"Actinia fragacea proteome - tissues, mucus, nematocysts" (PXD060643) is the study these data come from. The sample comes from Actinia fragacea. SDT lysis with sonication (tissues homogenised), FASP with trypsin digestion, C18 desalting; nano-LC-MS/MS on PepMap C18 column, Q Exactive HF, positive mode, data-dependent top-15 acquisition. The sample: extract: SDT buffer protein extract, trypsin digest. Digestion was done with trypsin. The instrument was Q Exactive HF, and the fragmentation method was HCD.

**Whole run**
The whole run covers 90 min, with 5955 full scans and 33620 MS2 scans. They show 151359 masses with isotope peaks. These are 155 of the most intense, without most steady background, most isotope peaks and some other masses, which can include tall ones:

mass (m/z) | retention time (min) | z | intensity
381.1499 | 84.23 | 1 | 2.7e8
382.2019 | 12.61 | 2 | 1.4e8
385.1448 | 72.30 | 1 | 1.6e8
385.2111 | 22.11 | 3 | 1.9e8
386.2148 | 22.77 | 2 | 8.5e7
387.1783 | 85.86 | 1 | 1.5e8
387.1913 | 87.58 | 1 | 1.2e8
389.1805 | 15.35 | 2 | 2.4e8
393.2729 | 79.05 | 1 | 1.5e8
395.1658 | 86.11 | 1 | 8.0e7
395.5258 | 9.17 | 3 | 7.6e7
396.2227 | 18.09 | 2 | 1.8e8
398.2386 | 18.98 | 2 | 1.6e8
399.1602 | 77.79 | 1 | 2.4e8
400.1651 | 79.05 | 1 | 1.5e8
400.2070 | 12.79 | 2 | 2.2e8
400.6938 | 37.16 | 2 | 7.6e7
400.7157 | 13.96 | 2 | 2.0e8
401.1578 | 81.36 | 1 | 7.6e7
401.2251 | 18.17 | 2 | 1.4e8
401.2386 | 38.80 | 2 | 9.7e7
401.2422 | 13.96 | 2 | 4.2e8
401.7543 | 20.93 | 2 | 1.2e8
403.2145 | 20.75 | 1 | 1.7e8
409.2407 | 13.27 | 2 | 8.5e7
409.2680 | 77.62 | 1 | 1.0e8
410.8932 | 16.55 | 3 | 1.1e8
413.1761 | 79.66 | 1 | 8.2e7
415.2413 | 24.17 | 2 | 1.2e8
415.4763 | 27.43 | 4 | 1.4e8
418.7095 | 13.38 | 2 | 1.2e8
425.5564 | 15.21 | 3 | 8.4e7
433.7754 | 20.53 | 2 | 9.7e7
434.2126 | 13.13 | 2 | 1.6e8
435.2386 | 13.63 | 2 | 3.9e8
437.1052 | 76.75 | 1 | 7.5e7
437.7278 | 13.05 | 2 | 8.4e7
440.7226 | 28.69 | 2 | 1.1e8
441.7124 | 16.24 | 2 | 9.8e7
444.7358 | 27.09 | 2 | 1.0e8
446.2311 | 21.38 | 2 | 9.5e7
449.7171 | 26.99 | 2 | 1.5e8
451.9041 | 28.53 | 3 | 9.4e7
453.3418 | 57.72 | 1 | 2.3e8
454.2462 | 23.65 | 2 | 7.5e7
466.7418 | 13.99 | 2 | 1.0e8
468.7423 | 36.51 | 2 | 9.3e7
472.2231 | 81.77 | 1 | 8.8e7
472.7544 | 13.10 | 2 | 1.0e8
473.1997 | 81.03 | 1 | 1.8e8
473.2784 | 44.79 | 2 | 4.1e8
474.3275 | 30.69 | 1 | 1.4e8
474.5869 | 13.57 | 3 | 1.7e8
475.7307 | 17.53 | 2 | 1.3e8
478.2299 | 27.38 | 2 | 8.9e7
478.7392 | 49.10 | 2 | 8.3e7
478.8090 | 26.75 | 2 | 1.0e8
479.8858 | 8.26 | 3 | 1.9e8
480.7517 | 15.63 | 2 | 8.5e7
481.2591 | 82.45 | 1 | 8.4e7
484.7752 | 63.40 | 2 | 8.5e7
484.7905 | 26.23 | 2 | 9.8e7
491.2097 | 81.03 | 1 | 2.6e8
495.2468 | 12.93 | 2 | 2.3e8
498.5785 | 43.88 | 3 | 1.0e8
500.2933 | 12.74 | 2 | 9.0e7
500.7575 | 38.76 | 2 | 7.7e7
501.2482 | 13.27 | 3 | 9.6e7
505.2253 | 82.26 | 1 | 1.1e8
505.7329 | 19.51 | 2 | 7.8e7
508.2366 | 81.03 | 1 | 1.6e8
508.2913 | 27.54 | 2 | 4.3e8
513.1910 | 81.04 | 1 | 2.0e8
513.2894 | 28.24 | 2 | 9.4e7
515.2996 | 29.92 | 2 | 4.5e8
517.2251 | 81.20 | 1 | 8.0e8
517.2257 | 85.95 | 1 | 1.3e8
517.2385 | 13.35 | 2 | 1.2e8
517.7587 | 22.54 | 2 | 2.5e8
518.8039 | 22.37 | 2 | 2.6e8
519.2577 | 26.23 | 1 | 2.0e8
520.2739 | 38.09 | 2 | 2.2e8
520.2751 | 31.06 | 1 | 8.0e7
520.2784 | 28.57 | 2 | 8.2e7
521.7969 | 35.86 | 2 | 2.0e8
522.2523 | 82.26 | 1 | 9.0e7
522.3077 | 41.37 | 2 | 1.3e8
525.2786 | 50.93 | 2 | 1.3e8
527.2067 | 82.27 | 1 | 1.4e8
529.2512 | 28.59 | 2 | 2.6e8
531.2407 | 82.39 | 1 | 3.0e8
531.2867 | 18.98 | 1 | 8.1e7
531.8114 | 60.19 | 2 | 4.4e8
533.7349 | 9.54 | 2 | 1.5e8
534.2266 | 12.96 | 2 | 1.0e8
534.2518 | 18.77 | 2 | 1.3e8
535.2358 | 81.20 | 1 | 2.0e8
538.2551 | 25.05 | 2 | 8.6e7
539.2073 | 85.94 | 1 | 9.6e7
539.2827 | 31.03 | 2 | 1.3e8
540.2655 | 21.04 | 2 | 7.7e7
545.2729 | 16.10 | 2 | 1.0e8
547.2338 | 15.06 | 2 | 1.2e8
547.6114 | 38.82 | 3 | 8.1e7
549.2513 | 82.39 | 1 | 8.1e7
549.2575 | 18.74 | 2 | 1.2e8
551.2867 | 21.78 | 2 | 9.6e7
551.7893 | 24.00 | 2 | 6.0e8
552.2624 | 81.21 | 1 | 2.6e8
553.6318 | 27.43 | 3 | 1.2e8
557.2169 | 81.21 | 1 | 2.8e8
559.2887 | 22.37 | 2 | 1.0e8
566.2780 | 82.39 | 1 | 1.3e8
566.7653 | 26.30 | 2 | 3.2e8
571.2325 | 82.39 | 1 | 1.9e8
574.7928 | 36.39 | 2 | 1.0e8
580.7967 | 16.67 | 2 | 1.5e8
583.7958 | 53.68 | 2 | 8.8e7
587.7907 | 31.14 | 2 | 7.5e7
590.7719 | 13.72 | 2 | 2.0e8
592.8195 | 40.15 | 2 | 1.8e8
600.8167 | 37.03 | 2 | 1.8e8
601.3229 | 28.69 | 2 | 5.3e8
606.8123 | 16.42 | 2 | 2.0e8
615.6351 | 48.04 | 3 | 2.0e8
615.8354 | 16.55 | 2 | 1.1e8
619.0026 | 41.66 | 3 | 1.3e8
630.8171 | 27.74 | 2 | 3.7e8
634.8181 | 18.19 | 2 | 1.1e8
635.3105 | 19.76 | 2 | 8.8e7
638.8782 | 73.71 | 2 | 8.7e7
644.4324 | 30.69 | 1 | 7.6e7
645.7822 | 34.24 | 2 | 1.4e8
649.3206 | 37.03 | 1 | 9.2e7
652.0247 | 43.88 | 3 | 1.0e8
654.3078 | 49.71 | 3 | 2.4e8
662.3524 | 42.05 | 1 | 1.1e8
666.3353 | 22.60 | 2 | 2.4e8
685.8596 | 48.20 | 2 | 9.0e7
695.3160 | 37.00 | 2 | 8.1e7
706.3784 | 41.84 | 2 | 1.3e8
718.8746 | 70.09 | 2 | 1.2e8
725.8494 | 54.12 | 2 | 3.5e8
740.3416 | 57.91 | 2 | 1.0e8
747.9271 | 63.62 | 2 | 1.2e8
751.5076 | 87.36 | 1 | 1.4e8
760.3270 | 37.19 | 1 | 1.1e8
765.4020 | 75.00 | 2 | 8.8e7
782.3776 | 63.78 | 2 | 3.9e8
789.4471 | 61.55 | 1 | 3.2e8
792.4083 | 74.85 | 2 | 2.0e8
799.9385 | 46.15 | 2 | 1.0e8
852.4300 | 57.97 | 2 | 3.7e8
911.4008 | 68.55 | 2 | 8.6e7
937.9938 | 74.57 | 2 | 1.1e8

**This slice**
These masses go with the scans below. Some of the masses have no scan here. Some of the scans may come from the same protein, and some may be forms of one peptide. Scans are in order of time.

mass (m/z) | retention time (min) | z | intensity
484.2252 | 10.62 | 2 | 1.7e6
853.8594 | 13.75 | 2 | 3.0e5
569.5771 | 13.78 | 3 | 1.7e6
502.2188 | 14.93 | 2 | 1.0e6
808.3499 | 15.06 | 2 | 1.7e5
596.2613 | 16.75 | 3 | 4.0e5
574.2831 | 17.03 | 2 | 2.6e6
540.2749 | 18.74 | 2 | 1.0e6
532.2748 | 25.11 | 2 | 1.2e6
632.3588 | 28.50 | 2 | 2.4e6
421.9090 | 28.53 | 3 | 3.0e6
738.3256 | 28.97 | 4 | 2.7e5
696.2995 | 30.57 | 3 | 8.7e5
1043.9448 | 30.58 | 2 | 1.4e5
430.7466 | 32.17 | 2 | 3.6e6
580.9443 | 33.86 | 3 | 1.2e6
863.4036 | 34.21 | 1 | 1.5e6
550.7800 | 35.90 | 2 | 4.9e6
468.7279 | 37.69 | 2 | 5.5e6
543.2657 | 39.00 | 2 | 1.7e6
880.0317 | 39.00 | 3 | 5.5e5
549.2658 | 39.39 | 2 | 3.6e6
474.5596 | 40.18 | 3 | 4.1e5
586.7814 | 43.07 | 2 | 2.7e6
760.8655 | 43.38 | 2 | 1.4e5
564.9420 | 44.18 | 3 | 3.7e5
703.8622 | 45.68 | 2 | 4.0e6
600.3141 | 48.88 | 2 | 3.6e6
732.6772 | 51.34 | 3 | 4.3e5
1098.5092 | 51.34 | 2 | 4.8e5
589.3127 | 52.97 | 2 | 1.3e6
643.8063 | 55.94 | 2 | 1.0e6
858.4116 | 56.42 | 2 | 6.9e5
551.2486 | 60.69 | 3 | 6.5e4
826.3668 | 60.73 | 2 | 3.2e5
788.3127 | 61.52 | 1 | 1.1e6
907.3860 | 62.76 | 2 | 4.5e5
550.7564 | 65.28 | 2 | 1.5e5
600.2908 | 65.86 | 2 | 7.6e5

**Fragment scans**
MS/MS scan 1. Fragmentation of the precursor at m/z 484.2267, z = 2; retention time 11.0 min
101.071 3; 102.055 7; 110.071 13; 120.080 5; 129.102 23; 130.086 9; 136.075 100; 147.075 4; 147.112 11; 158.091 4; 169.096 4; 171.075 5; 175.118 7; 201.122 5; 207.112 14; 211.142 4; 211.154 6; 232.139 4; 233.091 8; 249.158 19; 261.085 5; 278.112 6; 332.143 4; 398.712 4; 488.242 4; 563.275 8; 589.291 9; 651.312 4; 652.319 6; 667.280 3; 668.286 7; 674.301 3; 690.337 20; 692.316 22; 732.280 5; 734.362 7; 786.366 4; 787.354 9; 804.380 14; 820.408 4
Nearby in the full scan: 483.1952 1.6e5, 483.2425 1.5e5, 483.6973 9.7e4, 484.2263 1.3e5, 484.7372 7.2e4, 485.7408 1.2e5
Peptide: YNTTRPDT
Chance of being right: 99%
From: Outer dense fiber protein 3-like (LOC116299420, A0A6P8ID52, Actinia tenebrosa)
Peak labels:
y1-H2O 102.055
imm(Y) 136.075
b2-NH3 261.085
b2 278.112
y3 332.143
y4 488.242
y5 589.291
y6 690.337
y7-H2O 786.366
y7-NH3 787.354
y7 804.380

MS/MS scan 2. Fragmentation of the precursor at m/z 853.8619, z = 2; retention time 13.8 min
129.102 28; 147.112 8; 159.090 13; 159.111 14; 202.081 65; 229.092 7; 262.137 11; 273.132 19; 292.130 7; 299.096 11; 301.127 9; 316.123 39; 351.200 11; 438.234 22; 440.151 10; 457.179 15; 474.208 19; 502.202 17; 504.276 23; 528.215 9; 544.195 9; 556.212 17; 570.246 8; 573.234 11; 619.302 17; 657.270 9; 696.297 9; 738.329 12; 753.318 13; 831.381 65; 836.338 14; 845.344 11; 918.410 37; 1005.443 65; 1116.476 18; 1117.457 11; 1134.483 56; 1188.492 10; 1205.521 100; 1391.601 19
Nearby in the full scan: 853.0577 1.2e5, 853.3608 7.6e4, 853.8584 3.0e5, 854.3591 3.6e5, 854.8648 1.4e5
Peptide: SNNWAESSPDDNKDK
Chance of being right: 99%
From: Plasminogen activator inhibitor 1 RNA-binding protein-like isoform X1 (LOC116301688, A0A6P8IIE3, Actinia tenebrosa)
Peak labels:
y1-H2O 129.102
y1 147.112
imm(W) 159.090
b2 202.081
internal NN 229.092
y2 262.137
internal NW-CO 273.132
b3-NH3 299.096
internal NW 301.127
b3 316.123
a4 474.208
b4 502.202
y4 504.276
b5-NH3 556.212
internal PDDNK 570.246
b5 573.234
y5 619.302
y12^2 696.297
y13^2 753.318
y7 831.381
parent-NH3^2 845.344
y8 918.410
y9 1005.443
y10-H2O 1116.476
y10-NH3 1117.457
y10 1134.483
y11-NH3 1188.492
y11 1205.521
y12 1391.601

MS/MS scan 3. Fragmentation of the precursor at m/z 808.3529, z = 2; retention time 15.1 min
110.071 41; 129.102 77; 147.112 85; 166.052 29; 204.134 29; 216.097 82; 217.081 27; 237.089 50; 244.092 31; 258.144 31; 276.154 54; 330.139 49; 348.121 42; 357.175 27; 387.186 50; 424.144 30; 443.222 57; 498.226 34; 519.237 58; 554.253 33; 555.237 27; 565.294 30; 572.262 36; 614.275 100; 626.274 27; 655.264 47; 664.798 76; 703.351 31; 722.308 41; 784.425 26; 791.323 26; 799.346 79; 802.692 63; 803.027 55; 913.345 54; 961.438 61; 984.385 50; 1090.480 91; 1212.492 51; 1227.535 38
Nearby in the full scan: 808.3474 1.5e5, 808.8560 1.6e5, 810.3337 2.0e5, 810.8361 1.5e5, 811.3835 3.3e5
Peptide: ATDTHEEEALDQEK
Chance of being right: 99%
From: Plasminogen activator inhibitor 1 RNA-binding protein-like isoform X1 (LOC116301688, A0A6P8IIE3, Actinia tenebrosa)
Peak labels:
imm(H) 110.071
y1-H2O 129.102
y1 147.112
internal DQ-CO 216.097
internal TD 217.081
internal DQ 244.092
y2-H2O 258.144
y2 276.154
internal LDQ 357.175
y3-NH3 387.186
y4 519.237
y10^2 614.275
b6 655.264
y11^2 664.798
y6 703.351
y12^2 722.308
parent-H2O^2 799.346
b8 913.345
y8 961.438
b9 984.385
y9 1090.480
b11 1212.492
y10 1227.535

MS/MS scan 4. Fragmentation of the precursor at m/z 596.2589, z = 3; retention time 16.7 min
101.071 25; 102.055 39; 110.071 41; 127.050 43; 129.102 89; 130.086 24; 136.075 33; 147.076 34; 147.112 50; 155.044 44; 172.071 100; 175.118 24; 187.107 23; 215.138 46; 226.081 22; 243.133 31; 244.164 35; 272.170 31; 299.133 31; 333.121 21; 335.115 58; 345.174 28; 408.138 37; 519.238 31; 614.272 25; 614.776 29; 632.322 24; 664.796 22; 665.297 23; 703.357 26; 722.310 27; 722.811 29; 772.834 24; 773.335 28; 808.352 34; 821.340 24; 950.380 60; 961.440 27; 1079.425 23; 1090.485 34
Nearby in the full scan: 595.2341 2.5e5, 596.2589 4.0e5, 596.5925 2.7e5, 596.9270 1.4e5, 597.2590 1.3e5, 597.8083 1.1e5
Relative to scan 3, the neutral mass is about 171.06 Da heavier. Recurring here: scan 3's y1, y4, y6, y8, y9, y10^2, y11^2 and y12^2.
Peptide: GNATDTHEEEALDQEK
Chance of being right: 99%
From: Plasminogen activator inhibitor 1 RNA-binding protein-like isoform X1 (LOC116301688, A0A6P8IIE3, Actinia tenebrosa)
Peak labels:
imm(Q) 101.071
imm(E) 102.055
imm(H) 110.071
y1-H2O 129.102
y1-NH3 130.086
y1 147.112
b2-NH3 155.044
b2 172.071
b3-NH3 226.081
y4 519.238
y10^2 614.272
y10^2 isotope 614.776
y5 632.322
y11^2 664.796
y11^2 isotope 665.297
y6 703.357
y12^2 722.310
y12^2 isotope 722.811
y13^2 772.834
y13^2 isotope 773.335
y14^2 808.352
y8 961.440
y9 1090.485

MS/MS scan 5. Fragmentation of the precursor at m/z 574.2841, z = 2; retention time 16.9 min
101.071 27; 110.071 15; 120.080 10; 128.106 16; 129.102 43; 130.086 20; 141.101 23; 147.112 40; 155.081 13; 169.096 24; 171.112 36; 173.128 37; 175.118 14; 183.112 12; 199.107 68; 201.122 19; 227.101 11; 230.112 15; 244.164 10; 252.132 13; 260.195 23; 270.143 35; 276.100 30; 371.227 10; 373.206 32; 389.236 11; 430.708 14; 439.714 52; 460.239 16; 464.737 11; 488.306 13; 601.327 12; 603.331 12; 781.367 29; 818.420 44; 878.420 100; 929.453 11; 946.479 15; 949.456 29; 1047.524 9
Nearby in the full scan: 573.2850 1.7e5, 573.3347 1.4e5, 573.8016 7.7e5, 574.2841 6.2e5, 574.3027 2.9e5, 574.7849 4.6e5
Peptide: TPAPGTYSPEK
Chance of being right: 99%
From: Outer dense fiber protein 3-like (LOC116299420, A0A6P8ID52, Actinia tenebrosa)
Peak labels:
y1-H2O 129.102
y1-NH3 130.086
internal PA-CO 141.101
y1 147.112
internal PG 155.081
internal PA 169.096
a2 171.112
b2 199.107
internal PE 227.101
b3-H2O 252.132
b3 270.143
y3 373.206
y8-H2O^2 430.708
y8^2 439.714
y4 460.239
y7 781.367
y8 878.420
y9 949.456

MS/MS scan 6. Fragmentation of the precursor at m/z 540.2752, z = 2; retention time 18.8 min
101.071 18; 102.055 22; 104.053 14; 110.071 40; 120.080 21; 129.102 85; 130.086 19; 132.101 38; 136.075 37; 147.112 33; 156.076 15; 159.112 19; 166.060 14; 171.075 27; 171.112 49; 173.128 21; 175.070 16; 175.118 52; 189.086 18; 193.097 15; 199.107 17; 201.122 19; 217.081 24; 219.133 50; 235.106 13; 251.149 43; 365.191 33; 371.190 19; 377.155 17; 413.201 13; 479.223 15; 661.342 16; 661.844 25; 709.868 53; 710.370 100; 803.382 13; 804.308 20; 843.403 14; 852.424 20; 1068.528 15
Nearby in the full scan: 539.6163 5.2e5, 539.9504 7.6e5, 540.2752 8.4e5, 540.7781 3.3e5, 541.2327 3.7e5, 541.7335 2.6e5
Peptide: IHNPPGGTSSL
Chance of being right: 65%
From: dihydropyrimidinase (LOC116307765, A0A6P8JAU8, Actinia tenebrosa), if the peptide is right
Peak labels:
imm(H) 110.071
y1 132.101
y2-H2O 201.122
y2 219.133
b2 251.149
b3 365.191
b9-H2O 843.403

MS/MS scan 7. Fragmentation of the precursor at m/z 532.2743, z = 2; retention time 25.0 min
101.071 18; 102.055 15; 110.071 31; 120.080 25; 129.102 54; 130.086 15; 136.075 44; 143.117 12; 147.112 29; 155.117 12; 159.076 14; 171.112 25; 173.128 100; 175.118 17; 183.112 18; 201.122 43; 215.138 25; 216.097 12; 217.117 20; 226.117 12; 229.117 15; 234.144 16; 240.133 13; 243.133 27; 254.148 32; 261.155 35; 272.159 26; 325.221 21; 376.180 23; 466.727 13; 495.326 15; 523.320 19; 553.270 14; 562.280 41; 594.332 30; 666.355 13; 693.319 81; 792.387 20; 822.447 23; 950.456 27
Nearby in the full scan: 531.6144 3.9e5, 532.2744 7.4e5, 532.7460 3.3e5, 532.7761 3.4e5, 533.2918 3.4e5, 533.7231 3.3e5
Peptide: LGTVMSVDNK
Chance of being right: 99%
From: Uncharacterized protein LOC116303199 (LOC116303199, A0A6P8IQL5, Actinia tenebrosa)
Peak labels:
y1-H2O 129.102
y1-NH3 130.086
a2 143.117
y1 147.112
b2 171.112
b3-H2O 254.148
y2 261.155
b3 272.159
y3 376.180
y9-H2O^2 466.727
y5 562.280
y6 693.319
y7 792.387
y9 950.456

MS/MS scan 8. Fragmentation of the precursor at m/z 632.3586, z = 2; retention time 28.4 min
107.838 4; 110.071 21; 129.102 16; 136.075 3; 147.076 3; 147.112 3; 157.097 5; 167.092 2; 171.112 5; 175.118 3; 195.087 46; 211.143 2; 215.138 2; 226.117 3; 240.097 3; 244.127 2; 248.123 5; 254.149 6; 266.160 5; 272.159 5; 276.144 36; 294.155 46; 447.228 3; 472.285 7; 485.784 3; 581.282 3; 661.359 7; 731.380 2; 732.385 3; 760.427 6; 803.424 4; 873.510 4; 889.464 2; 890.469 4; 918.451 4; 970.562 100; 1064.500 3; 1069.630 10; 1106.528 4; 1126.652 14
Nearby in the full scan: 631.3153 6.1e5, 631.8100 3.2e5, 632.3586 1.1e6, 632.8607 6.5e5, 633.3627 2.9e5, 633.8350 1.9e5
Peptide: HGVPLVTISQGR
Chance of being right: 99%
From: dihydropyrimidinase (LOC116307765, A0A6P8JAU8, Actinia tenebrosa)
Peak labels:
imm(H) 110.071
internal GV-CO 129.102
internal GV 157.097
a2 167.092
y1 175.118
b2 195.087
internal PL 211.143
internal TI 215.138
internal GVP 254.149
a3 266.160
b3-H2O 276.144
b3 294.155
y4 447.228
y9^2 485.784
y6 661.359
y7 760.427
y8 873.510
y9 970.562
y10 1069.630
y11 1126.652

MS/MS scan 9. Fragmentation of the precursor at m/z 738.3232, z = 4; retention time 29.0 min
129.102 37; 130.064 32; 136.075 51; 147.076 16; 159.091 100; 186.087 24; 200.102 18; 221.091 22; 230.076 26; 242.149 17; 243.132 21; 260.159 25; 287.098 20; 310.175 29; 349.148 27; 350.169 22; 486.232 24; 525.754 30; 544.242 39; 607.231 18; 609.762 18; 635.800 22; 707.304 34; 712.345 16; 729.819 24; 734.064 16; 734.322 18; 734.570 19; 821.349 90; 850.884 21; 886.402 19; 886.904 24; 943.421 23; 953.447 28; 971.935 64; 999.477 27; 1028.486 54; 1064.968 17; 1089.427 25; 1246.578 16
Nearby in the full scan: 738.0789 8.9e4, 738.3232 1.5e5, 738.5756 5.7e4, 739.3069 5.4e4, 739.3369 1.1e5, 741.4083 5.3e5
Peptide: REGGGSYNWGNATDTHEEEALDQEKR selected as M+1
Chance of being right: 80%
Other candidates: REGGGSYN(+0.98)WGNATDTHEEEALDQEKR - 5%
From: Plasminogen activator inhibitor 1 RNA-binding protein-like isoform X1 (LOC116301688, A0A6P8IIE3, Actinia tenebrosa)
Peak labels under the best match:
imm(Y) 136.075
imm(W) 159.091
internal NA 186.087
y8-NH3^2 486.232
b6 544.242
b7 707.304
y12-NH3^2 734.322
b8 821.349
y14^2 850.884
y15^2 886.402
y15^2 isotope 886.904
y16^2 943.421
y17^2 971.935
y18^2 1064.968
y10 1246.578

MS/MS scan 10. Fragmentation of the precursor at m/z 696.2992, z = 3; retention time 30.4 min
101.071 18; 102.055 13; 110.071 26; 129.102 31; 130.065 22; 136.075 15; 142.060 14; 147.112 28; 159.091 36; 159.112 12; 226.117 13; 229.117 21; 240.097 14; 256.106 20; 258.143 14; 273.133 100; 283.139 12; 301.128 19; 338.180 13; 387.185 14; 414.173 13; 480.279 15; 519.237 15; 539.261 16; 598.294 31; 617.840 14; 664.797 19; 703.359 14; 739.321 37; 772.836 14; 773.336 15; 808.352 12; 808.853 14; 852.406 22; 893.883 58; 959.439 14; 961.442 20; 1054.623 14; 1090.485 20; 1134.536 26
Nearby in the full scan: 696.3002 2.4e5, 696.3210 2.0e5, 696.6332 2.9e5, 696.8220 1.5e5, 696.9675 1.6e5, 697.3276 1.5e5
Compared with scan 4, the neutral mass is about 300.12 Da heavier. The peaks in common include scan 4's y1, y4, y6, y8, y9, y11^2, y13^2 and y14^2.
Peptide: NWGNATDTHEEEALDQEK
Chance of being right: 99%
From: Plasminogen activator inhibitor 1 RNA-binding protein-like isoform X1 (LOC116301688, A0A6P8IIE3, Actinia tenebrosa)
Peak labels:
imm(Q) 101.071
imm(E) 102.055
imm(H) 110.071
y1-H2O 129.102
y1 147.112
imm(W) 159.091
internal LD 229.117
y2-H2O 258.143
a2 273.133
b2 301.128
y3-NH3 387.185
y4 519.237
y11^2 664.797
y6 703.359
y13^2 772.836
y13^2 isotope 773.336
y14^2 808.352
y14^2 isotope 808.853
y16^2 893.883
y8 961.442
y9 1090.485

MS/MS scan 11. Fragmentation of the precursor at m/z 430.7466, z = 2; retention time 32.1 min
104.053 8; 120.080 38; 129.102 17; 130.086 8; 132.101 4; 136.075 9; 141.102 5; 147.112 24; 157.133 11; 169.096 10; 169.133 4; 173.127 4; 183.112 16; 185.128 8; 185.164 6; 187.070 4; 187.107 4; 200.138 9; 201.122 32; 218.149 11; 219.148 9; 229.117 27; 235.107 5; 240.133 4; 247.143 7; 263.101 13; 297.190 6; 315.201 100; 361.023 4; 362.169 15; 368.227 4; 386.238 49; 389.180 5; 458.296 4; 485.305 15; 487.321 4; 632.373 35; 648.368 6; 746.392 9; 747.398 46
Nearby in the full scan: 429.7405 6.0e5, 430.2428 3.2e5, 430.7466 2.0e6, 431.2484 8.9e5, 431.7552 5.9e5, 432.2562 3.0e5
Peptide: IDFVAPAK
Chance of being right: 99%
From: dihydropyrimidinase (LOC116307765, A0A6P8JAU8, Actinia tenebrosa)
Peak labels:
imm(F) 120.080
y1-H2O 129.102
y1-NH3 130.086
internal AP-CO 141.102
y1 147.112
internal AP 169.096
y2-H2O 200.138
a2 201.122
y2 218.149
internal FV-CO 219.148
b2 229.117
internal DF-CO 235.107
internal APA 240.133
internal FV 247.143
internal DF 263.101
y3-H2O 297.190
y3 315.201
internal DFV 362.169
y4-H2O 368.227
y4 386.238
y5 485.305
y6 632.373
y7 747.398

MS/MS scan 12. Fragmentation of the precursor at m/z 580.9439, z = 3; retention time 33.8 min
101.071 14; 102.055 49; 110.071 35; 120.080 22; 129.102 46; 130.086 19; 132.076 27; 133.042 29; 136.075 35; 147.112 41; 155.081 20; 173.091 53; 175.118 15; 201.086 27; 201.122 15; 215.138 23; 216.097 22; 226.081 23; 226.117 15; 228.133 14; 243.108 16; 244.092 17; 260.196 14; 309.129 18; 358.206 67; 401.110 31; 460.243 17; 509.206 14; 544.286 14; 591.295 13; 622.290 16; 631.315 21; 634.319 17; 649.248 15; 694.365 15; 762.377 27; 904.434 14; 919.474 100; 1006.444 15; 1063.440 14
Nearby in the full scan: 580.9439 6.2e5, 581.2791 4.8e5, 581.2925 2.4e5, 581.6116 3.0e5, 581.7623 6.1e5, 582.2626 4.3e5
Peptide: AENGHLIDEGANEMIK
Chance of being right: 99%
From: dihydropyrimidinase (LOC116307765, A0A6P8JAU8, Actinia tenebrosa)
Peak labels:
imm(E) 102.055
imm(H) 110.071
y1-H2O 129.102
y1-NH3 130.086
y1 147.112
a2 173.091
b2 201.086
internal GAN 243.108
y2 260.196
internal NGH 309.129
b5 509.206
b6 622.290
y5 634.319
y7 762.377
y9 1006.444

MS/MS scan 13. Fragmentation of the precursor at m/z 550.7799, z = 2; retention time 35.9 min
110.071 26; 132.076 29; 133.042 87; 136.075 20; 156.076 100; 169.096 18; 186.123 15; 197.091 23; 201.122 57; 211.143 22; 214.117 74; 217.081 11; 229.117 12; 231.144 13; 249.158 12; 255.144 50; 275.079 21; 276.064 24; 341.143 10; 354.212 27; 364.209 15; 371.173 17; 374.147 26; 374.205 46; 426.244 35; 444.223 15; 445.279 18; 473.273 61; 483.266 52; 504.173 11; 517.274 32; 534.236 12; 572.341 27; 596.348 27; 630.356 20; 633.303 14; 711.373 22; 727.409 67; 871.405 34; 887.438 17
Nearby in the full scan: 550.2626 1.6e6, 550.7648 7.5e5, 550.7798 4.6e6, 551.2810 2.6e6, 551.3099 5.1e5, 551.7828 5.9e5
Peptide: VNC(+57.02)PLYVVH
Chance of being right: 99%
From: dihydropyrimidinase (LOC116307765, A0A6P8JAU8, Actinia tenebrosa)
Peak labels:
imm(H) 110.071
imm(C(cam)) 133.042
imm(Y) 136.075
y1 156.076
a2 186.123
b2-NH3 197.091
internal PL 211.143
b2 214.117
y2 255.144
internal NC(+57.02) 275.079
y3 354.212
y6^2 364.209
internal C(+57.02)PL 371.173
b3 374.147
internal PLY 374.205
y7^2 444.223
internal PLYV 473.273
y4 517.274
internal C(+57.02)PLY 534.236
internal PLYVV 572.341
y5 630.356
y6 727.409
y7 887.438

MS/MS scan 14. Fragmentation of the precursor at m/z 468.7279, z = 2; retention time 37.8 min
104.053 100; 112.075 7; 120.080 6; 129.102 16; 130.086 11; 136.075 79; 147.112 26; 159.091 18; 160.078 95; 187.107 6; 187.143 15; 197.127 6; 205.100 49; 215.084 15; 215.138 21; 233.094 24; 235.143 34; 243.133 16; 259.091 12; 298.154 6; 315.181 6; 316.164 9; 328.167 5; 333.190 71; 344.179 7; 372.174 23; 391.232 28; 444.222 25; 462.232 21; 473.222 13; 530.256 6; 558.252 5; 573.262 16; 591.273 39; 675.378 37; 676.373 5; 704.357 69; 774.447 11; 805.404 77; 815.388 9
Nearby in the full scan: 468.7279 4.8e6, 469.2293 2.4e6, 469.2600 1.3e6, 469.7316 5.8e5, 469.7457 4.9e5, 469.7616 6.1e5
Peptide: MTLEEWK
Chance of being right: 99%
From: Plasminogen activator inhibitor 1 RNA-binding protein-like isoform X1 (LOC116301688, A0A6P8IIE3, Actinia tenebrosa)
Peak labels:
imm(M) 104.053
y1-H2O 129.102
y1-NH3 130.086
y1 147.112
imm(W) 159.091
internal TL-CO 187.143
internal TL-H2O 197.127
a2 205.100
b2-H2O 215.084
internal TL 215.138
b2 233.094
internal LE 243.133
internal EE 259.091
y2-H2O 315.181
y2-NH3 316.164
b3-H2O 328.167
y2 333.190
internal TLE 344.179
internal LEE 372.174
y3-H2O 444.222
y3 462.232
internal TLEE 473.222
internal LEEW 558.252
y4-H2O 573.262
y4 591.273
y5 704.357
y6 805.404

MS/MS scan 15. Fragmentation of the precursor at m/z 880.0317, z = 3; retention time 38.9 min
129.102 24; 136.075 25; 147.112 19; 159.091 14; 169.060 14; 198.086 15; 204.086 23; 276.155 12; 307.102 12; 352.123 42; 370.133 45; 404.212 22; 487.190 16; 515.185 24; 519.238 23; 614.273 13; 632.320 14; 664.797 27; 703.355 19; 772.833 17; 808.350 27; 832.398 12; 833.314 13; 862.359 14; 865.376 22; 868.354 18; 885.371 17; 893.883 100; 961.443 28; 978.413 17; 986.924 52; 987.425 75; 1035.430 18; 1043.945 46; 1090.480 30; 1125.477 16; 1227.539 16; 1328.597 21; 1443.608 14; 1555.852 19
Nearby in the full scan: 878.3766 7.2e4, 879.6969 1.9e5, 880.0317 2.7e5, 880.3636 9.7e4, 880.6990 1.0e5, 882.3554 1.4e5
Peptide: EGGGSYNWGNATDTHEEEALDQEK selected as M+1
Chance of being right: 99%
From: Plasminogen activator inhibitor 1 RNA-binding protein-like isoform X1 (LOC116301688, A0A6P8IIE3, Actinia tenebrosa)
Peak labels:
y1-H2O 129.102
imm(Y) 136.075
y1 147.112
imm(W) 159.091
b2-H2O 169.060
y2 276.155
b5-H2O 370.133
y3 404.212
y4 519.238
y10^2 614.273
y5 632.320
y11^2 664.797
y6 703.355
y13^2 772.833
y14^2 808.350
y7 832.398
b8-H2O 833.314
y15^2 865.376
y16-NH3^2 885.371
y16^2 893.883
y8 961.443
y17-NH3^2 978.413
y17^2 986.924
y17^2 isotope 987.425
y18-NH3^2 1035.430
y18^2 1043.945
y9 1090.480
y19^2 1125.477
y10 1227.539
y11 1328.597
y12 1443.608

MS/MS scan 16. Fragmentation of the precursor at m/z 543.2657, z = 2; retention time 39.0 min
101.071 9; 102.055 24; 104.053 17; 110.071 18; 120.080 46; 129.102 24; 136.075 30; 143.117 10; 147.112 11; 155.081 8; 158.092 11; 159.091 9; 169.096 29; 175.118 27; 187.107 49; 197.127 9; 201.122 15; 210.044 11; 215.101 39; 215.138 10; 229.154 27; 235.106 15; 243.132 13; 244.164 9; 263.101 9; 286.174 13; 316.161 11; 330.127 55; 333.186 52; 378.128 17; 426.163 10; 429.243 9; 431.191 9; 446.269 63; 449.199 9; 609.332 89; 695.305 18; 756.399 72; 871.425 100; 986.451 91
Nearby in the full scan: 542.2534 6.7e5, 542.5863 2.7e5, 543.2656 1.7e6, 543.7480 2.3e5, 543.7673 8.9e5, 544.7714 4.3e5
Peptide: VDDFYIGTR
Chance of being right: 99%
From: dihydropyrimidinase (LOC116307765, A0A6P8JAU8, Actinia tenebrosa)
Peak labels:
imm(F) 120.080
imm(Y) 136.075
y1-NH3 158.092
y1 175.118
a2 187.107
b2 215.101
internal DF-CO 235.106
internal DF 263.101
y3-NH3 316.161
b3 330.127
y3 333.186
internal DDF 378.128
internal DFY 426.163
y4-NH3 429.243
y4 446.269
y5 609.332
y6 756.399
y7 871.425
y8 986.451

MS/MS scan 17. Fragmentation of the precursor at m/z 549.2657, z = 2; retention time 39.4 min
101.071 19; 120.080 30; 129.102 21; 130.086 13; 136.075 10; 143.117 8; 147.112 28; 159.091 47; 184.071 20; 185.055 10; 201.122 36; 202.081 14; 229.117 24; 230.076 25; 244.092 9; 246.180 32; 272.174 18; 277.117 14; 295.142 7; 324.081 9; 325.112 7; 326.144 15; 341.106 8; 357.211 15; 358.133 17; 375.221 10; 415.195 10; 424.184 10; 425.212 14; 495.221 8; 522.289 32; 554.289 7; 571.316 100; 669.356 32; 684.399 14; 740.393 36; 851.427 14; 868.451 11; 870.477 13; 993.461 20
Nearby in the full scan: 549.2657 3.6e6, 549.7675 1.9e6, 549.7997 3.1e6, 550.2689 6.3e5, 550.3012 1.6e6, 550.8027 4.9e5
Peptide: NDQAFFEVK
Chance of being right: 99%
From: Uncharacterized protein LOC116303199 (LOC116303199, A0A6P8IQL5, Actinia tenebrosa)
Peak labels:
imm(Q) 101.071
imm(F) 120.080
y1-H2O 129.102
y1-NH3 130.086
y1 147.112
internal EV-CO 201.122
a2 202.081
internal EV 229.117
b2 230.076
internal DQ 244.092
y2 246.180
internal FE 277.117
internal FF 295.142
b3-NH3 341.106
y3-H2O 357.211
b3 358.133
y3 375.221
internal FFE 424.184
internal AFFE 495.221
y4 522.289
y5 669.356
y6 740.393
y7-NH3 851.427
y7 868.451

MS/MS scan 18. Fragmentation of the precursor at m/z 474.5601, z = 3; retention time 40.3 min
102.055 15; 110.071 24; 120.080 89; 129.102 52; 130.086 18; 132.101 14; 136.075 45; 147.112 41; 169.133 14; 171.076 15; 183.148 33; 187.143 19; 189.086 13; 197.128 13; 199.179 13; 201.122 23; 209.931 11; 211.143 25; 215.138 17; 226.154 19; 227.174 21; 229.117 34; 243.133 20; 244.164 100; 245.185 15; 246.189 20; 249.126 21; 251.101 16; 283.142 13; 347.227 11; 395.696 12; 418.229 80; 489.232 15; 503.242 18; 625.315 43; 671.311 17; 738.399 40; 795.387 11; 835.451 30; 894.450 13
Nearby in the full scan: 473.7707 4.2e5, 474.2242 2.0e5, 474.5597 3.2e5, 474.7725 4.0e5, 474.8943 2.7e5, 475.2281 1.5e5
Peptide: TGIHFDFTSGDPK
Chance of being right: 90%
From: Plasminogen activator inhibitor 1 RNA-binding protein-like isoform X1 (LOC116301688, A0A6P8IIE3, Actinia tenebrosa)
Peak labels:
imm(H) 110.071
imm(F) 120.080
y1-H2O 129.102
y1-NH3 130.086
y1 147.112
y2-H2O 226.154
y2 244.164
y5 503.242
b6 671.311

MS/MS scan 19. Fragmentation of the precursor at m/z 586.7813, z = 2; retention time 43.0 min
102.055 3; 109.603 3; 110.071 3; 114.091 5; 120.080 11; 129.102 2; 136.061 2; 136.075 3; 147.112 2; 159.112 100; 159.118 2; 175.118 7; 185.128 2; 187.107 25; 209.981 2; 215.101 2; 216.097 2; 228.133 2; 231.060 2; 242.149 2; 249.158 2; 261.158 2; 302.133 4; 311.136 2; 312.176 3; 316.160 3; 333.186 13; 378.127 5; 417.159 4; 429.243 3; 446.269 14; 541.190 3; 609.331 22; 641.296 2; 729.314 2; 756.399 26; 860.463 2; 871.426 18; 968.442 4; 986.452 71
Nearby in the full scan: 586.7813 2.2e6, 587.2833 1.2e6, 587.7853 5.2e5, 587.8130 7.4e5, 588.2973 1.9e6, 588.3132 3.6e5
Against scan 16, the neutral mass is about 87.03 Da heavier. Recurring here: that scan's y1, y3, y4, y5, y6, y7 and y8. Moved by the same mass: scan 16's b2 to 302.133 (b3 here), b3 to 417.159 (b4 here).
Peptide: SVDDFYIGTR
Chance of being right: 99%
From: dihydropyrimidinase (LOC116307765, A0A6P8JAU8, Actinia tenebrosa)
Peak labels:
imm(F) 120.080
imm(Y) 136.075
a2 159.112
y1 175.118
b2 187.107
internal VD 215.101
internal DD 231.060
b3 302.133
internal FY 311.136
y3-NH3 316.160
y3 333.186
internal DDF 378.127
b4 417.159
y4-NH3 429.243
y4 446.269
internal DDFY 541.190
y5 609.331
y6 756.399
y7 871.426
y8-H2O 968.442
y8 986.452

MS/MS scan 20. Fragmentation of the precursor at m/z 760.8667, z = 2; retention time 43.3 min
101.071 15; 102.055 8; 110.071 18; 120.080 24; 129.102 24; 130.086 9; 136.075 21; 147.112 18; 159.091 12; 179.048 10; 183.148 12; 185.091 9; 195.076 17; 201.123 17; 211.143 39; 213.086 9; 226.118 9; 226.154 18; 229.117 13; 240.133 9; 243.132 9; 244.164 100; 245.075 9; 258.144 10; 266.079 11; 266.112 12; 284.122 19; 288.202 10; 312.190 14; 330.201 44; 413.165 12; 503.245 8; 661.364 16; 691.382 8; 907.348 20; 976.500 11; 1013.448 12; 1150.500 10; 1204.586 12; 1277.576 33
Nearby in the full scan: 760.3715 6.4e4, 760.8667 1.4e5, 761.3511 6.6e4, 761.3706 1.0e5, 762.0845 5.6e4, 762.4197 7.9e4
Compared with scan 18, the neutral mass is about 99.06 Da heavier. Recurring here: scan 18's y1, y2 and y5.
Peptide: VTGIHFDFTSGDPK
Chance of being right: 99%
From: Plasminogen activator inhibitor 1 RNA-binding protein-like isoform X1 (LOC116301688, A0A6P8IIE3, Actinia tenebrosa)
Peak labels:
imm(H) 110.071
imm(F) 120.080
y1-H2O 129.102
y1-NH3 130.086
y1 147.112
b2 201.123
y2-H2O 226.154
b3-H2O 240.133
y2 244.164
b3 258.144
y5 503.245
y9 1013.448
y10 1150.500
b12 1277.576

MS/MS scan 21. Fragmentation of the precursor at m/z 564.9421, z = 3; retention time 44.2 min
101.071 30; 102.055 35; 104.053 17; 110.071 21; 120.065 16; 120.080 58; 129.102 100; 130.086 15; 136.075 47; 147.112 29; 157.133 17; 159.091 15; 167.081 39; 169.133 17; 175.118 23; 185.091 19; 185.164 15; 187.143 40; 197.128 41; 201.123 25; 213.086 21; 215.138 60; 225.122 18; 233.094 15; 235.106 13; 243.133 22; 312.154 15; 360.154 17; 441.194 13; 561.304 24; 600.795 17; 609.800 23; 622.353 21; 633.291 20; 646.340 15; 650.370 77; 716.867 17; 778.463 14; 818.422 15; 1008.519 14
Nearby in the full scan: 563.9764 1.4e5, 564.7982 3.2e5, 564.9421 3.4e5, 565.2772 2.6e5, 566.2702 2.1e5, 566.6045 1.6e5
Peptide: EMTLEEWKEIQEK
Chance of being right: 90%
From: Plasminogen activator inhibitor 1 RNA-binding protein-like isoform X1 (LOC116301688, A0A6P8IIE3, Actinia tenebrosa)
Peak labels:
imm(Q) 101.071
a1 102.055
imm(M) 104.053
y1-H2O 129.102
y1-NH3 130.086
y1 147.112
imm(W) 159.091
a2 233.094
y9-H2O^2 600.795
y9^2 609.800
y5 646.340
y11^2 716.867

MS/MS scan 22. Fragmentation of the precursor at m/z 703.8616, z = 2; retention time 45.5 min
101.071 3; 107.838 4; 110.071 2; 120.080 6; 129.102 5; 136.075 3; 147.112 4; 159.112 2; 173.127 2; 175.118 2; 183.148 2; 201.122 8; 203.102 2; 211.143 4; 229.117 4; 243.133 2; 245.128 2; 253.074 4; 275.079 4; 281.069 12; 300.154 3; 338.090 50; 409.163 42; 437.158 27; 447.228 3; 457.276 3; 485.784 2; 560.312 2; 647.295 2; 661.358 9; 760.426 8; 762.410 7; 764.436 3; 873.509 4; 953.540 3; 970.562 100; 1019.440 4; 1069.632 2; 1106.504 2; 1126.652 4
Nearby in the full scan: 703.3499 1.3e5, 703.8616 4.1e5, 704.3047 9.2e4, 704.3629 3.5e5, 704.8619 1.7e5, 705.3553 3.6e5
Against scan 8, the neutral mass is about 143.01 Da heavier. Recurring here: that scan's y4, y6, y7, y8, y9, y9^2, y10 and y11. Shifted by that mass: scan 8's b2 to 338.090 (b3 here), b3 to 437.158 (b4 here).
Peptide: C(+39.99)HGVPLVTISQGR
Chance of being right: 75%
From: dihydropyrimidinase (LOC116307765, A0A6P8JAU8, Actinia tenebrosa), if the peptide is right
Peak labels:
imm(Q) 101.071
imm(H) 110.071
internal VT-CO 173.127
y1 175.118
internal PL-CO 183.148
internal VT 201.122
internal PL 211.143
a2 253.074
b2 281.069
b3 338.090
a4 409.163
b4 437.158
y4 447.228
y9^2 485.784
y5 560.312
b6 647.295
y6 661.358
y7 760.426
y8 873.509
y9-NH3 953.540
y9 970.562
y10 1069.632
y11 1126.652

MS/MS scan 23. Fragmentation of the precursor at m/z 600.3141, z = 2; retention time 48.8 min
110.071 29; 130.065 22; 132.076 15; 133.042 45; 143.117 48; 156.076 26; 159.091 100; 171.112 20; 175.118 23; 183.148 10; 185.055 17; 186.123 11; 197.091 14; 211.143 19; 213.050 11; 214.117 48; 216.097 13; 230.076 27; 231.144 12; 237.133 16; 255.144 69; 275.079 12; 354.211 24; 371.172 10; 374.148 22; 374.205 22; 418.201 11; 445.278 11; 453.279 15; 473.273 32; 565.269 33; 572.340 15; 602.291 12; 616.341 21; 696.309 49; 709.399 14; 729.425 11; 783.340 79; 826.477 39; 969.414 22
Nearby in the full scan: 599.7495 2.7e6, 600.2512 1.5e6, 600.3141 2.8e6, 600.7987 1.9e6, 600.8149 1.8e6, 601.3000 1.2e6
Against scan 13, this peptide measures about 99.07 Da heavier. Recurring here: that scan's b2 and b3. Shifted by that mass: scan 13's y1 to 255.144 (y2 here), y2 to 354.211 (y3 here), y3 to 453.279 (y4 here), y4 to 616.341 (y5 here), y5 to 729.425 (y6 here).
Peptide: VNC(+57.02)PLYVVHV
Chance of being right: 99%
From: dihydropyrimidinase (LOC116307765, A0A6P8JAU8, Actinia tenebrosa)
Peak labels:
imm(H) 110.071
imm(C(cam)) 133.042
a2 186.123
b2-NH3 197.091
b2 214.117
y2-H2O 237.133
y2 255.144
y3 354.211
internal C(+57.02)PL 371.172
b3 374.148
internal PLY 374.205
y4 453.279
internal PLYV 473.273
internal PLYVV 572.340
y5 616.341
internal PLYVVH 709.399
y6 729.425
y7 826.477

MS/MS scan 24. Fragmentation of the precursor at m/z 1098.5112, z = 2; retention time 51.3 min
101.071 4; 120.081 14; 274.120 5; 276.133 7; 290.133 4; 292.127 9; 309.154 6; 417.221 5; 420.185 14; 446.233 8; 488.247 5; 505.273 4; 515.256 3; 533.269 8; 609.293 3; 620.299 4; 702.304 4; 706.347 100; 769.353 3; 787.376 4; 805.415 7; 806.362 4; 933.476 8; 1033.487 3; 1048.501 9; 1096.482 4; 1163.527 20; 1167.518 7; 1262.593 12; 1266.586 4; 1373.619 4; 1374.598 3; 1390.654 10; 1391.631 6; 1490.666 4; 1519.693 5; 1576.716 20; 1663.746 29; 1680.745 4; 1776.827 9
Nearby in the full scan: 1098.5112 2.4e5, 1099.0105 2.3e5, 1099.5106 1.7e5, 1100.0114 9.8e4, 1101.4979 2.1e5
Peptide: SGFQLSGEQVDDQVPYRPSS
Chance of being right: 99%
From: dihydropyrimidinase (LOC116307765, A0A6P8JAU8, Actinia tenebrosa)
Peak labels:
imm(Q) 101.071
imm(F) 120.081
b3-H2O 274.120
internal FQ 276.133
y3 290.133
b3 292.127
internal PYR 417.221
b4 420.185
y4 446.233
internal QVPY 488.247
a5 505.273
b5-H2O 515.256
b5 533.269
y5 609.293
b6 620.299
y6 706.347
y7 805.415
b8 806.362
y8 933.476
b10 1033.487
y9 1048.501
y10 1163.527
y11 1262.593
y12-NH3 1373.619
y12 1390.654
b14 1490.666
y13 1519.693
y14 1576.716
y15 1663.746
y16 1776.827

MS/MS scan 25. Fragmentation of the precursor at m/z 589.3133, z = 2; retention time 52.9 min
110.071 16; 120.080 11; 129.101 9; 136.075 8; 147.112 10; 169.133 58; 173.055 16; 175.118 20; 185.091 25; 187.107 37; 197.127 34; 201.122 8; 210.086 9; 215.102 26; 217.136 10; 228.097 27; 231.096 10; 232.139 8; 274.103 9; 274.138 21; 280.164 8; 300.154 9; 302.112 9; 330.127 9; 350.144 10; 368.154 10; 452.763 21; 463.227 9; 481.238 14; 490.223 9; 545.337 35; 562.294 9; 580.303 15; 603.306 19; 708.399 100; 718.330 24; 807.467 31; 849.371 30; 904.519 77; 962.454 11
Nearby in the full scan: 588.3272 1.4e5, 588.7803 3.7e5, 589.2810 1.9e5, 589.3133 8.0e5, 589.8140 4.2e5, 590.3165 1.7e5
Peptide: DGTPVYSILGR
Chance of being right: 99%
From: Outer dense fiber protein 3-like (LOC116299420, A0A6P8ID52, Actinia tenebrosa)
Peak labels:
imm(Y) 136.075
internal PV-CO 169.133
b2 173.055
y1 175.118
internal PV 197.127
internal SI 201.122
y2 232.139
b3 274.103
y8^2 452.763
y5 545.337
parent-H2O^2 580.303
y6 708.399
y7 807.467
y8 904.519

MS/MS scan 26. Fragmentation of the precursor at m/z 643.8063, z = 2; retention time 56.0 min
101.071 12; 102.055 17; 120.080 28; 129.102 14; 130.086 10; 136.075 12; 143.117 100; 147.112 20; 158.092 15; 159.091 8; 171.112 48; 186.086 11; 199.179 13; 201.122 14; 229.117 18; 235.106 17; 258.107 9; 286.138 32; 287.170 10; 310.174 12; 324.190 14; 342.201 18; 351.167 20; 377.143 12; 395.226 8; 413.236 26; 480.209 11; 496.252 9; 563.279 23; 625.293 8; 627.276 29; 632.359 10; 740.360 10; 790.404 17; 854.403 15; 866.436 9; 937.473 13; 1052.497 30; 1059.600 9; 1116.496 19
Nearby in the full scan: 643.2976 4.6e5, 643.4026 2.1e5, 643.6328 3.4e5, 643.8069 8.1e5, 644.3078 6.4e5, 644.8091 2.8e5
Peptide: AVDFNIFEGM(+15.99)K
Chance of being right: 99%
From: dihydropyrimidinase (LOC116307765, A0A6P8JAU8, Actinia tenebrosa)
Peak labels:
imm(E) 102.055
imm(F) 120.080
y1-H2O 129.102
y1-NH3 130.086
a2 143.117
y1 147.112
b2 171.112
b3 286.138
y3-CH4SO 287.170
y3 351.167
internal DFN 377.143
y4 480.209
y5-CH4SO 563.279
y5 627.276
y6 740.360
y7-CH4SO 790.404
y7 854.403
y8-CH4SO 937.473
y9-CH4SO 1052.497
y9 1116.496

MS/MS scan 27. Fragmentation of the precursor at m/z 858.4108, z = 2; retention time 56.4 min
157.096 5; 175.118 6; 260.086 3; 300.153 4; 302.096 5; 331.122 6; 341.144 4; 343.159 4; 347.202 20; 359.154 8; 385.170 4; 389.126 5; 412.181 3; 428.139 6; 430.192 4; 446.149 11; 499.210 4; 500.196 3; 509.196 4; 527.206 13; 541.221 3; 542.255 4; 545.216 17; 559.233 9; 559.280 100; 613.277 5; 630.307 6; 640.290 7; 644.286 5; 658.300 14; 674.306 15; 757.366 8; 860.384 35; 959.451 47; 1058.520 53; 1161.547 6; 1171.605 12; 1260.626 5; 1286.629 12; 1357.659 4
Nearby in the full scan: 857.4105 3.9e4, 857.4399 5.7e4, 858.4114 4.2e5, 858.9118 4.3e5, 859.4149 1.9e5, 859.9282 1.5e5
Peptide: VGSDADIVVWDPDATR
Chance of being right: 99%
From: dihydropyrimidinase (LOC116307765, A0A6P8JAU8, Actinia tenebrosa)
Peak labels:
b2 157.096
y1 175.118
internal GSD 260.086
internal ADI 300.153
internal DAD 302.096
internal GSDA 331.122
b4-H2O 341.144
y3 347.202
b4 359.154
internal PDAT 385.170
internal SDAD 389.126
b5-H2O 412.181
b5 430.192
b6-H2O 527.206
y5-NH3 542.255
b6 545.216
y5 559.280
a7 630.307
b7-H2O 640.290
b7 658.300
y6 674.306
b8 757.366
y7 860.384
y8 959.451
y9 1058.520
y10 1171.605
y11 1286.629
y12 1357.659

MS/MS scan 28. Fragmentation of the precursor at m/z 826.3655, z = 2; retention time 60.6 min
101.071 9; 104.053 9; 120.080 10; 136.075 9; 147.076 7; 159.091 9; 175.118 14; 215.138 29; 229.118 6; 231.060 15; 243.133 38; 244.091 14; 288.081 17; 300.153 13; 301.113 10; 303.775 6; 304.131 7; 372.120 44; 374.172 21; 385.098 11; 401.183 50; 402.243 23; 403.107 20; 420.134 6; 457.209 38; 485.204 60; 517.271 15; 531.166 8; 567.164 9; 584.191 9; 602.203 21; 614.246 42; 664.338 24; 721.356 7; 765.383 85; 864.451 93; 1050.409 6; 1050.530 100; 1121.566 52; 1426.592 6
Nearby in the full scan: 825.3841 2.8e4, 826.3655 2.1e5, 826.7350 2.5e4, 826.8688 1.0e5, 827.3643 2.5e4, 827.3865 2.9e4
Peptide: DDGDQAWVTFDQVR
Chance of being right: 99%
From: Uncharacterized protein LOC116303199 (LOC116303199, A0A6P8IQL5, Actinia tenebrosa)
Peak labels:
imm(Q) 101.071
imm(F) 120.080
imm(W) 159.091
y1 175.118
b2 231.060
internal DQ 244.091
b3 288.081
internal GDQ 301.113
b4-H2O 385.098
y3 402.243
b4 403.107
y4 517.271
b5 531.166
b6-H2O 584.191
b6 602.203
y5 664.338
y6 765.383
y7 864.451
y8 1050.530
y9 1121.566

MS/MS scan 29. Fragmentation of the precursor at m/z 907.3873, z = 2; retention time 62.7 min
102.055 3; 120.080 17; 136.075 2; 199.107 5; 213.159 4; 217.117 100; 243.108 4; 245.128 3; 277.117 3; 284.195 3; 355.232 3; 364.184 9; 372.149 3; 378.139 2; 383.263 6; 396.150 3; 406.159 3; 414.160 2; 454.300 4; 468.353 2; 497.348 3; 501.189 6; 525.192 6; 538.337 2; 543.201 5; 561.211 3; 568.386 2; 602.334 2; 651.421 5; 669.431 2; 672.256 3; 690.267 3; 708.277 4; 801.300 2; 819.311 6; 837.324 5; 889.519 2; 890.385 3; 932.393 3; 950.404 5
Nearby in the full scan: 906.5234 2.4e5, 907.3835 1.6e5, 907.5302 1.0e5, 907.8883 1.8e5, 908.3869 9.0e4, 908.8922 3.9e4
Peptide: EGGSTEFEINQEEFPT
Chance of being right: 90%
From: Plasminogen activator inhibitor 1 RNA-binding protein-like isoform X1 (LOC116301688, A0A6P8IIE3, Actinia tenebrosa)
Peak labels:
a1 102.055
imm(F) 120.080
y2-H2O 199.107
y2 217.117
internal NQ 243.108
internal FP 245.128
internal EF 277.117
y3 364.184
internal NQE 372.149
internal EFE 406.159
b5-H2O 414.160
internal NQEE 501.189
b6-H2O 543.201
b6 561.211
b7-H2O 690.267
b7 708.277
b8-H2O 819.311
b8 837.324
b9-H2O 932.393
b9 950.404

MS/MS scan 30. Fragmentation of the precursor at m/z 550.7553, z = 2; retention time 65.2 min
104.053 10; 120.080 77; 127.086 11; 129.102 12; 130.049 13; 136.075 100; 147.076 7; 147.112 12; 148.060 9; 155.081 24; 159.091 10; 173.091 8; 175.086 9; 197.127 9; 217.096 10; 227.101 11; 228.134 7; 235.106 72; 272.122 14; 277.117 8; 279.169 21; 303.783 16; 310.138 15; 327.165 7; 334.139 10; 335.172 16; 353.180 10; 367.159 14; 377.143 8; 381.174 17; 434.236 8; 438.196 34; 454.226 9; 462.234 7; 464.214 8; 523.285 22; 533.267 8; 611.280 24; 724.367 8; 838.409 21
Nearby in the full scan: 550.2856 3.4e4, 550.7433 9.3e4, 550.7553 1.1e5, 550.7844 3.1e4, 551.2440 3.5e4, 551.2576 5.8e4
Peptide: DFNIFEGMK
Chance of being right: 99%
From: dihydropyrimidinase (LOC116307765, A0A6P8JAU8, Actinia tenebrosa)
Peak labels:
imm(M) 104.053
imm(F) 120.080
y1-H2O 129.102
y1 147.112
a2 235.106
internal FEG 334.139
y3 335.172
b3 377.143
y4 464.214
y5 611.280
y6 724.367
y7 838.409

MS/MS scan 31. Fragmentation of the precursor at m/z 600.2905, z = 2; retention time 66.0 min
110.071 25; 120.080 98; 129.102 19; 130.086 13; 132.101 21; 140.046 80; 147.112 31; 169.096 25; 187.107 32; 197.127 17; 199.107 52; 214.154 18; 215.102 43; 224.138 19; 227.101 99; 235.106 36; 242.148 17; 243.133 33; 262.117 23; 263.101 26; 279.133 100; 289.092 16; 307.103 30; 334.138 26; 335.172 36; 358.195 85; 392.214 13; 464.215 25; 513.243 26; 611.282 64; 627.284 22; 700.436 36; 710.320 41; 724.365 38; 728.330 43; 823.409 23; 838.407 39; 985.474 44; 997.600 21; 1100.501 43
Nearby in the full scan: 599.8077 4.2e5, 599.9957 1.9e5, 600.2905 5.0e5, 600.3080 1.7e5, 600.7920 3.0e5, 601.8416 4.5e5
Compared with scan 30, the neutral mass is about 99.07 Da heavier. Recurring here: that scan's y1, y3, y4, y5, y6 and y7.
Peptide: VDFNIFEGMK
Chance of being right: 99%
From: dihydropyrimidinase (LOC116307765, A0A6P8JAU8, Actinia tenebrosa)
Peak labels:
imm(F) 120.080
y1-H2O 129.102
y1-NH3 130.086
y1 147.112
a2 187.107
b2 215.102
internal FEG 334.138
y3 335.172
y4 464.215
y5 611.282
y6 724.365
y7 838.407
y8 985.474
y9 1100.501

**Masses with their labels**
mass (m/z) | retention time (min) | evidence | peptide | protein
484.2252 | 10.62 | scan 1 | YNTTRPDT | Outer dense fiber protein 3-like (A0A6P8ID52)
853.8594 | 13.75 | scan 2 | SNNWAESSPDDNKDK | Plasminogen activator inhibitor 1 RNA-binding protein-like isoform X1 (A0A6P8IIE3)
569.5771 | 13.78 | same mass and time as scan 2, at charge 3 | SNNWAESSPDDNKDK | Plasminogen activator inhibitor 1 RNA-binding protein-like isoform X1 (A0A6P8IIE3)
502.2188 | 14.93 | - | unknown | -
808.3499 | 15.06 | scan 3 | ATDTHEEEALDQEK | Plasminogen activator inhibitor 1 RNA-binding protein-like isoform X1 (A0A6P8IIE3)
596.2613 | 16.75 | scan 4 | GNATDTHEEEALDQEK | Plasminogen activator inhibitor 1 RNA-binding protein-like isoform X1 (A0A6P8IIE3)
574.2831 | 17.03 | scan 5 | TPAPGTYSPEK | Outer dense fiber protein 3-like (A0A6P8ID52)
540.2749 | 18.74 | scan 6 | IHNPPGGTSSL (uncertain) | dihydropyrimidinase (A0A6P8JAU8), if the peptide is right
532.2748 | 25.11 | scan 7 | LGTVMSVDNK | Uncharacterized protein LOC116303199 (A0A6P8IQL5)
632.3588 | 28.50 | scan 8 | HGVPLVTISQGR | dihydropyrimidinase (A0A6P8JAU8)
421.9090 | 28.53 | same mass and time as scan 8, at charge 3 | HGVPLVTISQGR | dihydropyrimidinase (A0A6P8JAU8)
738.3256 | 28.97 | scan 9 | REGGGSYNWGNATDTHEEEALDQEKR selected as M+1 (uncertain) | Plasminogen activator inhibitor 1 RNA-binding protein-like isoform X1 (A0A6P8IIE3)
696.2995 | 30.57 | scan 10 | NWGNATDTHEEEALDQEK | Plasminogen activator inhibitor 1 RNA-binding protein-like isoform X1 (A0A6P8IIE3)
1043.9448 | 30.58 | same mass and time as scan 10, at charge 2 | NWGNATDTHEEEALDQEK | Plasminogen activator inhibitor 1 RNA-binding protein-like isoform X1 (A0A6P8IIE3)
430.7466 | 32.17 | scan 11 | IDFVAPAK | dihydropyrimidinase (A0A6P8JAU8)
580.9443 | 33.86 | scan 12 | AENGHLIDEGANEMIK | dihydropyrimidinase (A0A6P8JAU8)
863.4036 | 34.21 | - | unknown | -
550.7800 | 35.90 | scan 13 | VNC(+57.02)PLYVVH | dihydropyrimidinase (A0A6P8JAU8)
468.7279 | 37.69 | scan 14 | MTLEEWK | Plasminogen activator inhibitor 1 RNA-binding protein-like isoform X1 (A0A6P8IIE3)
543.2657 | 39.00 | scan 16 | VDDFYIGTR | dihydropyrimidinase (A0A6P8JAU8)
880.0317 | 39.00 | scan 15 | EGGGSYNWGNATDTHEEEALDQEK selected as M+1 | Plasminogen activator inhibitor 1 RNA-binding protein-like isoform X1 (A0A6P8IIE3)
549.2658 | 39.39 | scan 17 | NDQAFFEVK | Uncharacterized protein LOC116303199 (A0A6P8IQL5)
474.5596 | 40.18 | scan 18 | TGIHFDFTSGDPK | Plasminogen activator inhibitor 1 RNA-binding protein-like isoform X1 (A0A6P8IIE3)
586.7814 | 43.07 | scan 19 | SVDDFYIGTR | dihydropyrimidinase (A0A6P8JAU8)
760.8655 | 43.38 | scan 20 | VTGIHFDFTSGDPK | Plasminogen activator inhibitor 1 RNA-binding protein-like isoform X1 (A0A6P8IIE3)
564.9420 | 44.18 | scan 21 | EMTLEEWKEIQEK | Plasminogen activator inhibitor 1 RNA-binding protein-like isoform X1 (A0A6P8IIE3)
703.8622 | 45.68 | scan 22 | C(+39.99)HGVPLVTISQGR (uncertain) | dihydropyrimidinase (A0A6P8JAU8), if the peptide is right
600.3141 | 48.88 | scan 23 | VNC(+57.02)PLYVVHV | dihydropyrimidinase (A0A6P8JAU8)
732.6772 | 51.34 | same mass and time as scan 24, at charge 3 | SGFQLSGEQVDDQVPYRPSS | dihydropyrimidinase (A0A6P8JAU8)
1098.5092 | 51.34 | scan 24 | SGFQLSGEQVDDQVPYRPSS | dihydropyrimidinase (A0A6P8JAU8)
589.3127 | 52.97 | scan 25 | DGTPVYSILGR | Outer dense fiber protein 3-like (A0A6P8ID52)
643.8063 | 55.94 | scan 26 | AVDFNIFEGM(+15.99)K | dihydropyrimidinase (A0A6P8JAU8)
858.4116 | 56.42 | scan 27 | VGSDADIVVWDPDATR | dihydropyrimidinase (A0A6P8JAU8)
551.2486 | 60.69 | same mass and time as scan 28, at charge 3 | DDGDQAWVTFDQVR | Uncharacterized protein LOC116303199 (A0A6P8IQL5)
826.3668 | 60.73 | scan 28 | DDGDQAWVTFDQVR | Uncharacterized protein LOC116303199 (A0A6P8IQL5)
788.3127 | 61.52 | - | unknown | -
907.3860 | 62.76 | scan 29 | EGGSTEFEINQEEFPT | Plasminogen activator inhibitor 1 RNA-binding protein-like isoform X1 (A0A6P8IIE3)
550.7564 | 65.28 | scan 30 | DFNIFEGMK | dihydropyrimidinase (A0A6P8JAU8)
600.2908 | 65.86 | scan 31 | VDFNIFEGMK | dihydropyrimidinase (A0A6P8JAU8)

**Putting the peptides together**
- Scans 1, 5 and 25: 3 peptides of Outer dense fiber protein 3-like (LOC116299420, A0A6P8ID52, Actinia tenebrosa). These scans cover residues 79-89, 98-108 and 183-190 of its 253 residues.
- Scans 2, 3, 4, 9, 10, 14, 15, 18, 20, 21 and 29: 11 peptides of Plasminogen activator inhibitor 1 RNA-binding protein-like isoform X1 (LOC116301688, A0A6P8IIE3, Actinia tenebrosa). These scans cover residues 205-245, 264-276, 330-343 and 386-401 of its 402 residues.
- Scans 7, 17 and 28: 3 peptides of Uncharacterized protein LOC116303199 (LOC116303199, A0A6P8IQL5, Actinia tenebrosa). These scans cover residues 390-403, 486-495 and 612-620 of its 734 residues.
- Scans 8, 11, 12, 13, 16, 19, 23, 24, 26, 27, 30 and 31: 12 peptides of dihydropyrimidinase (LOC116307765, A0A6P8JAU8, Actinia tenebrosa). These scans cover residues 79-88, 99-106, 193-208, 240-249, 397-412, 422-432, 434-445 and 534-553 of its 568 residues. Scans 6 and 22 may belong here too.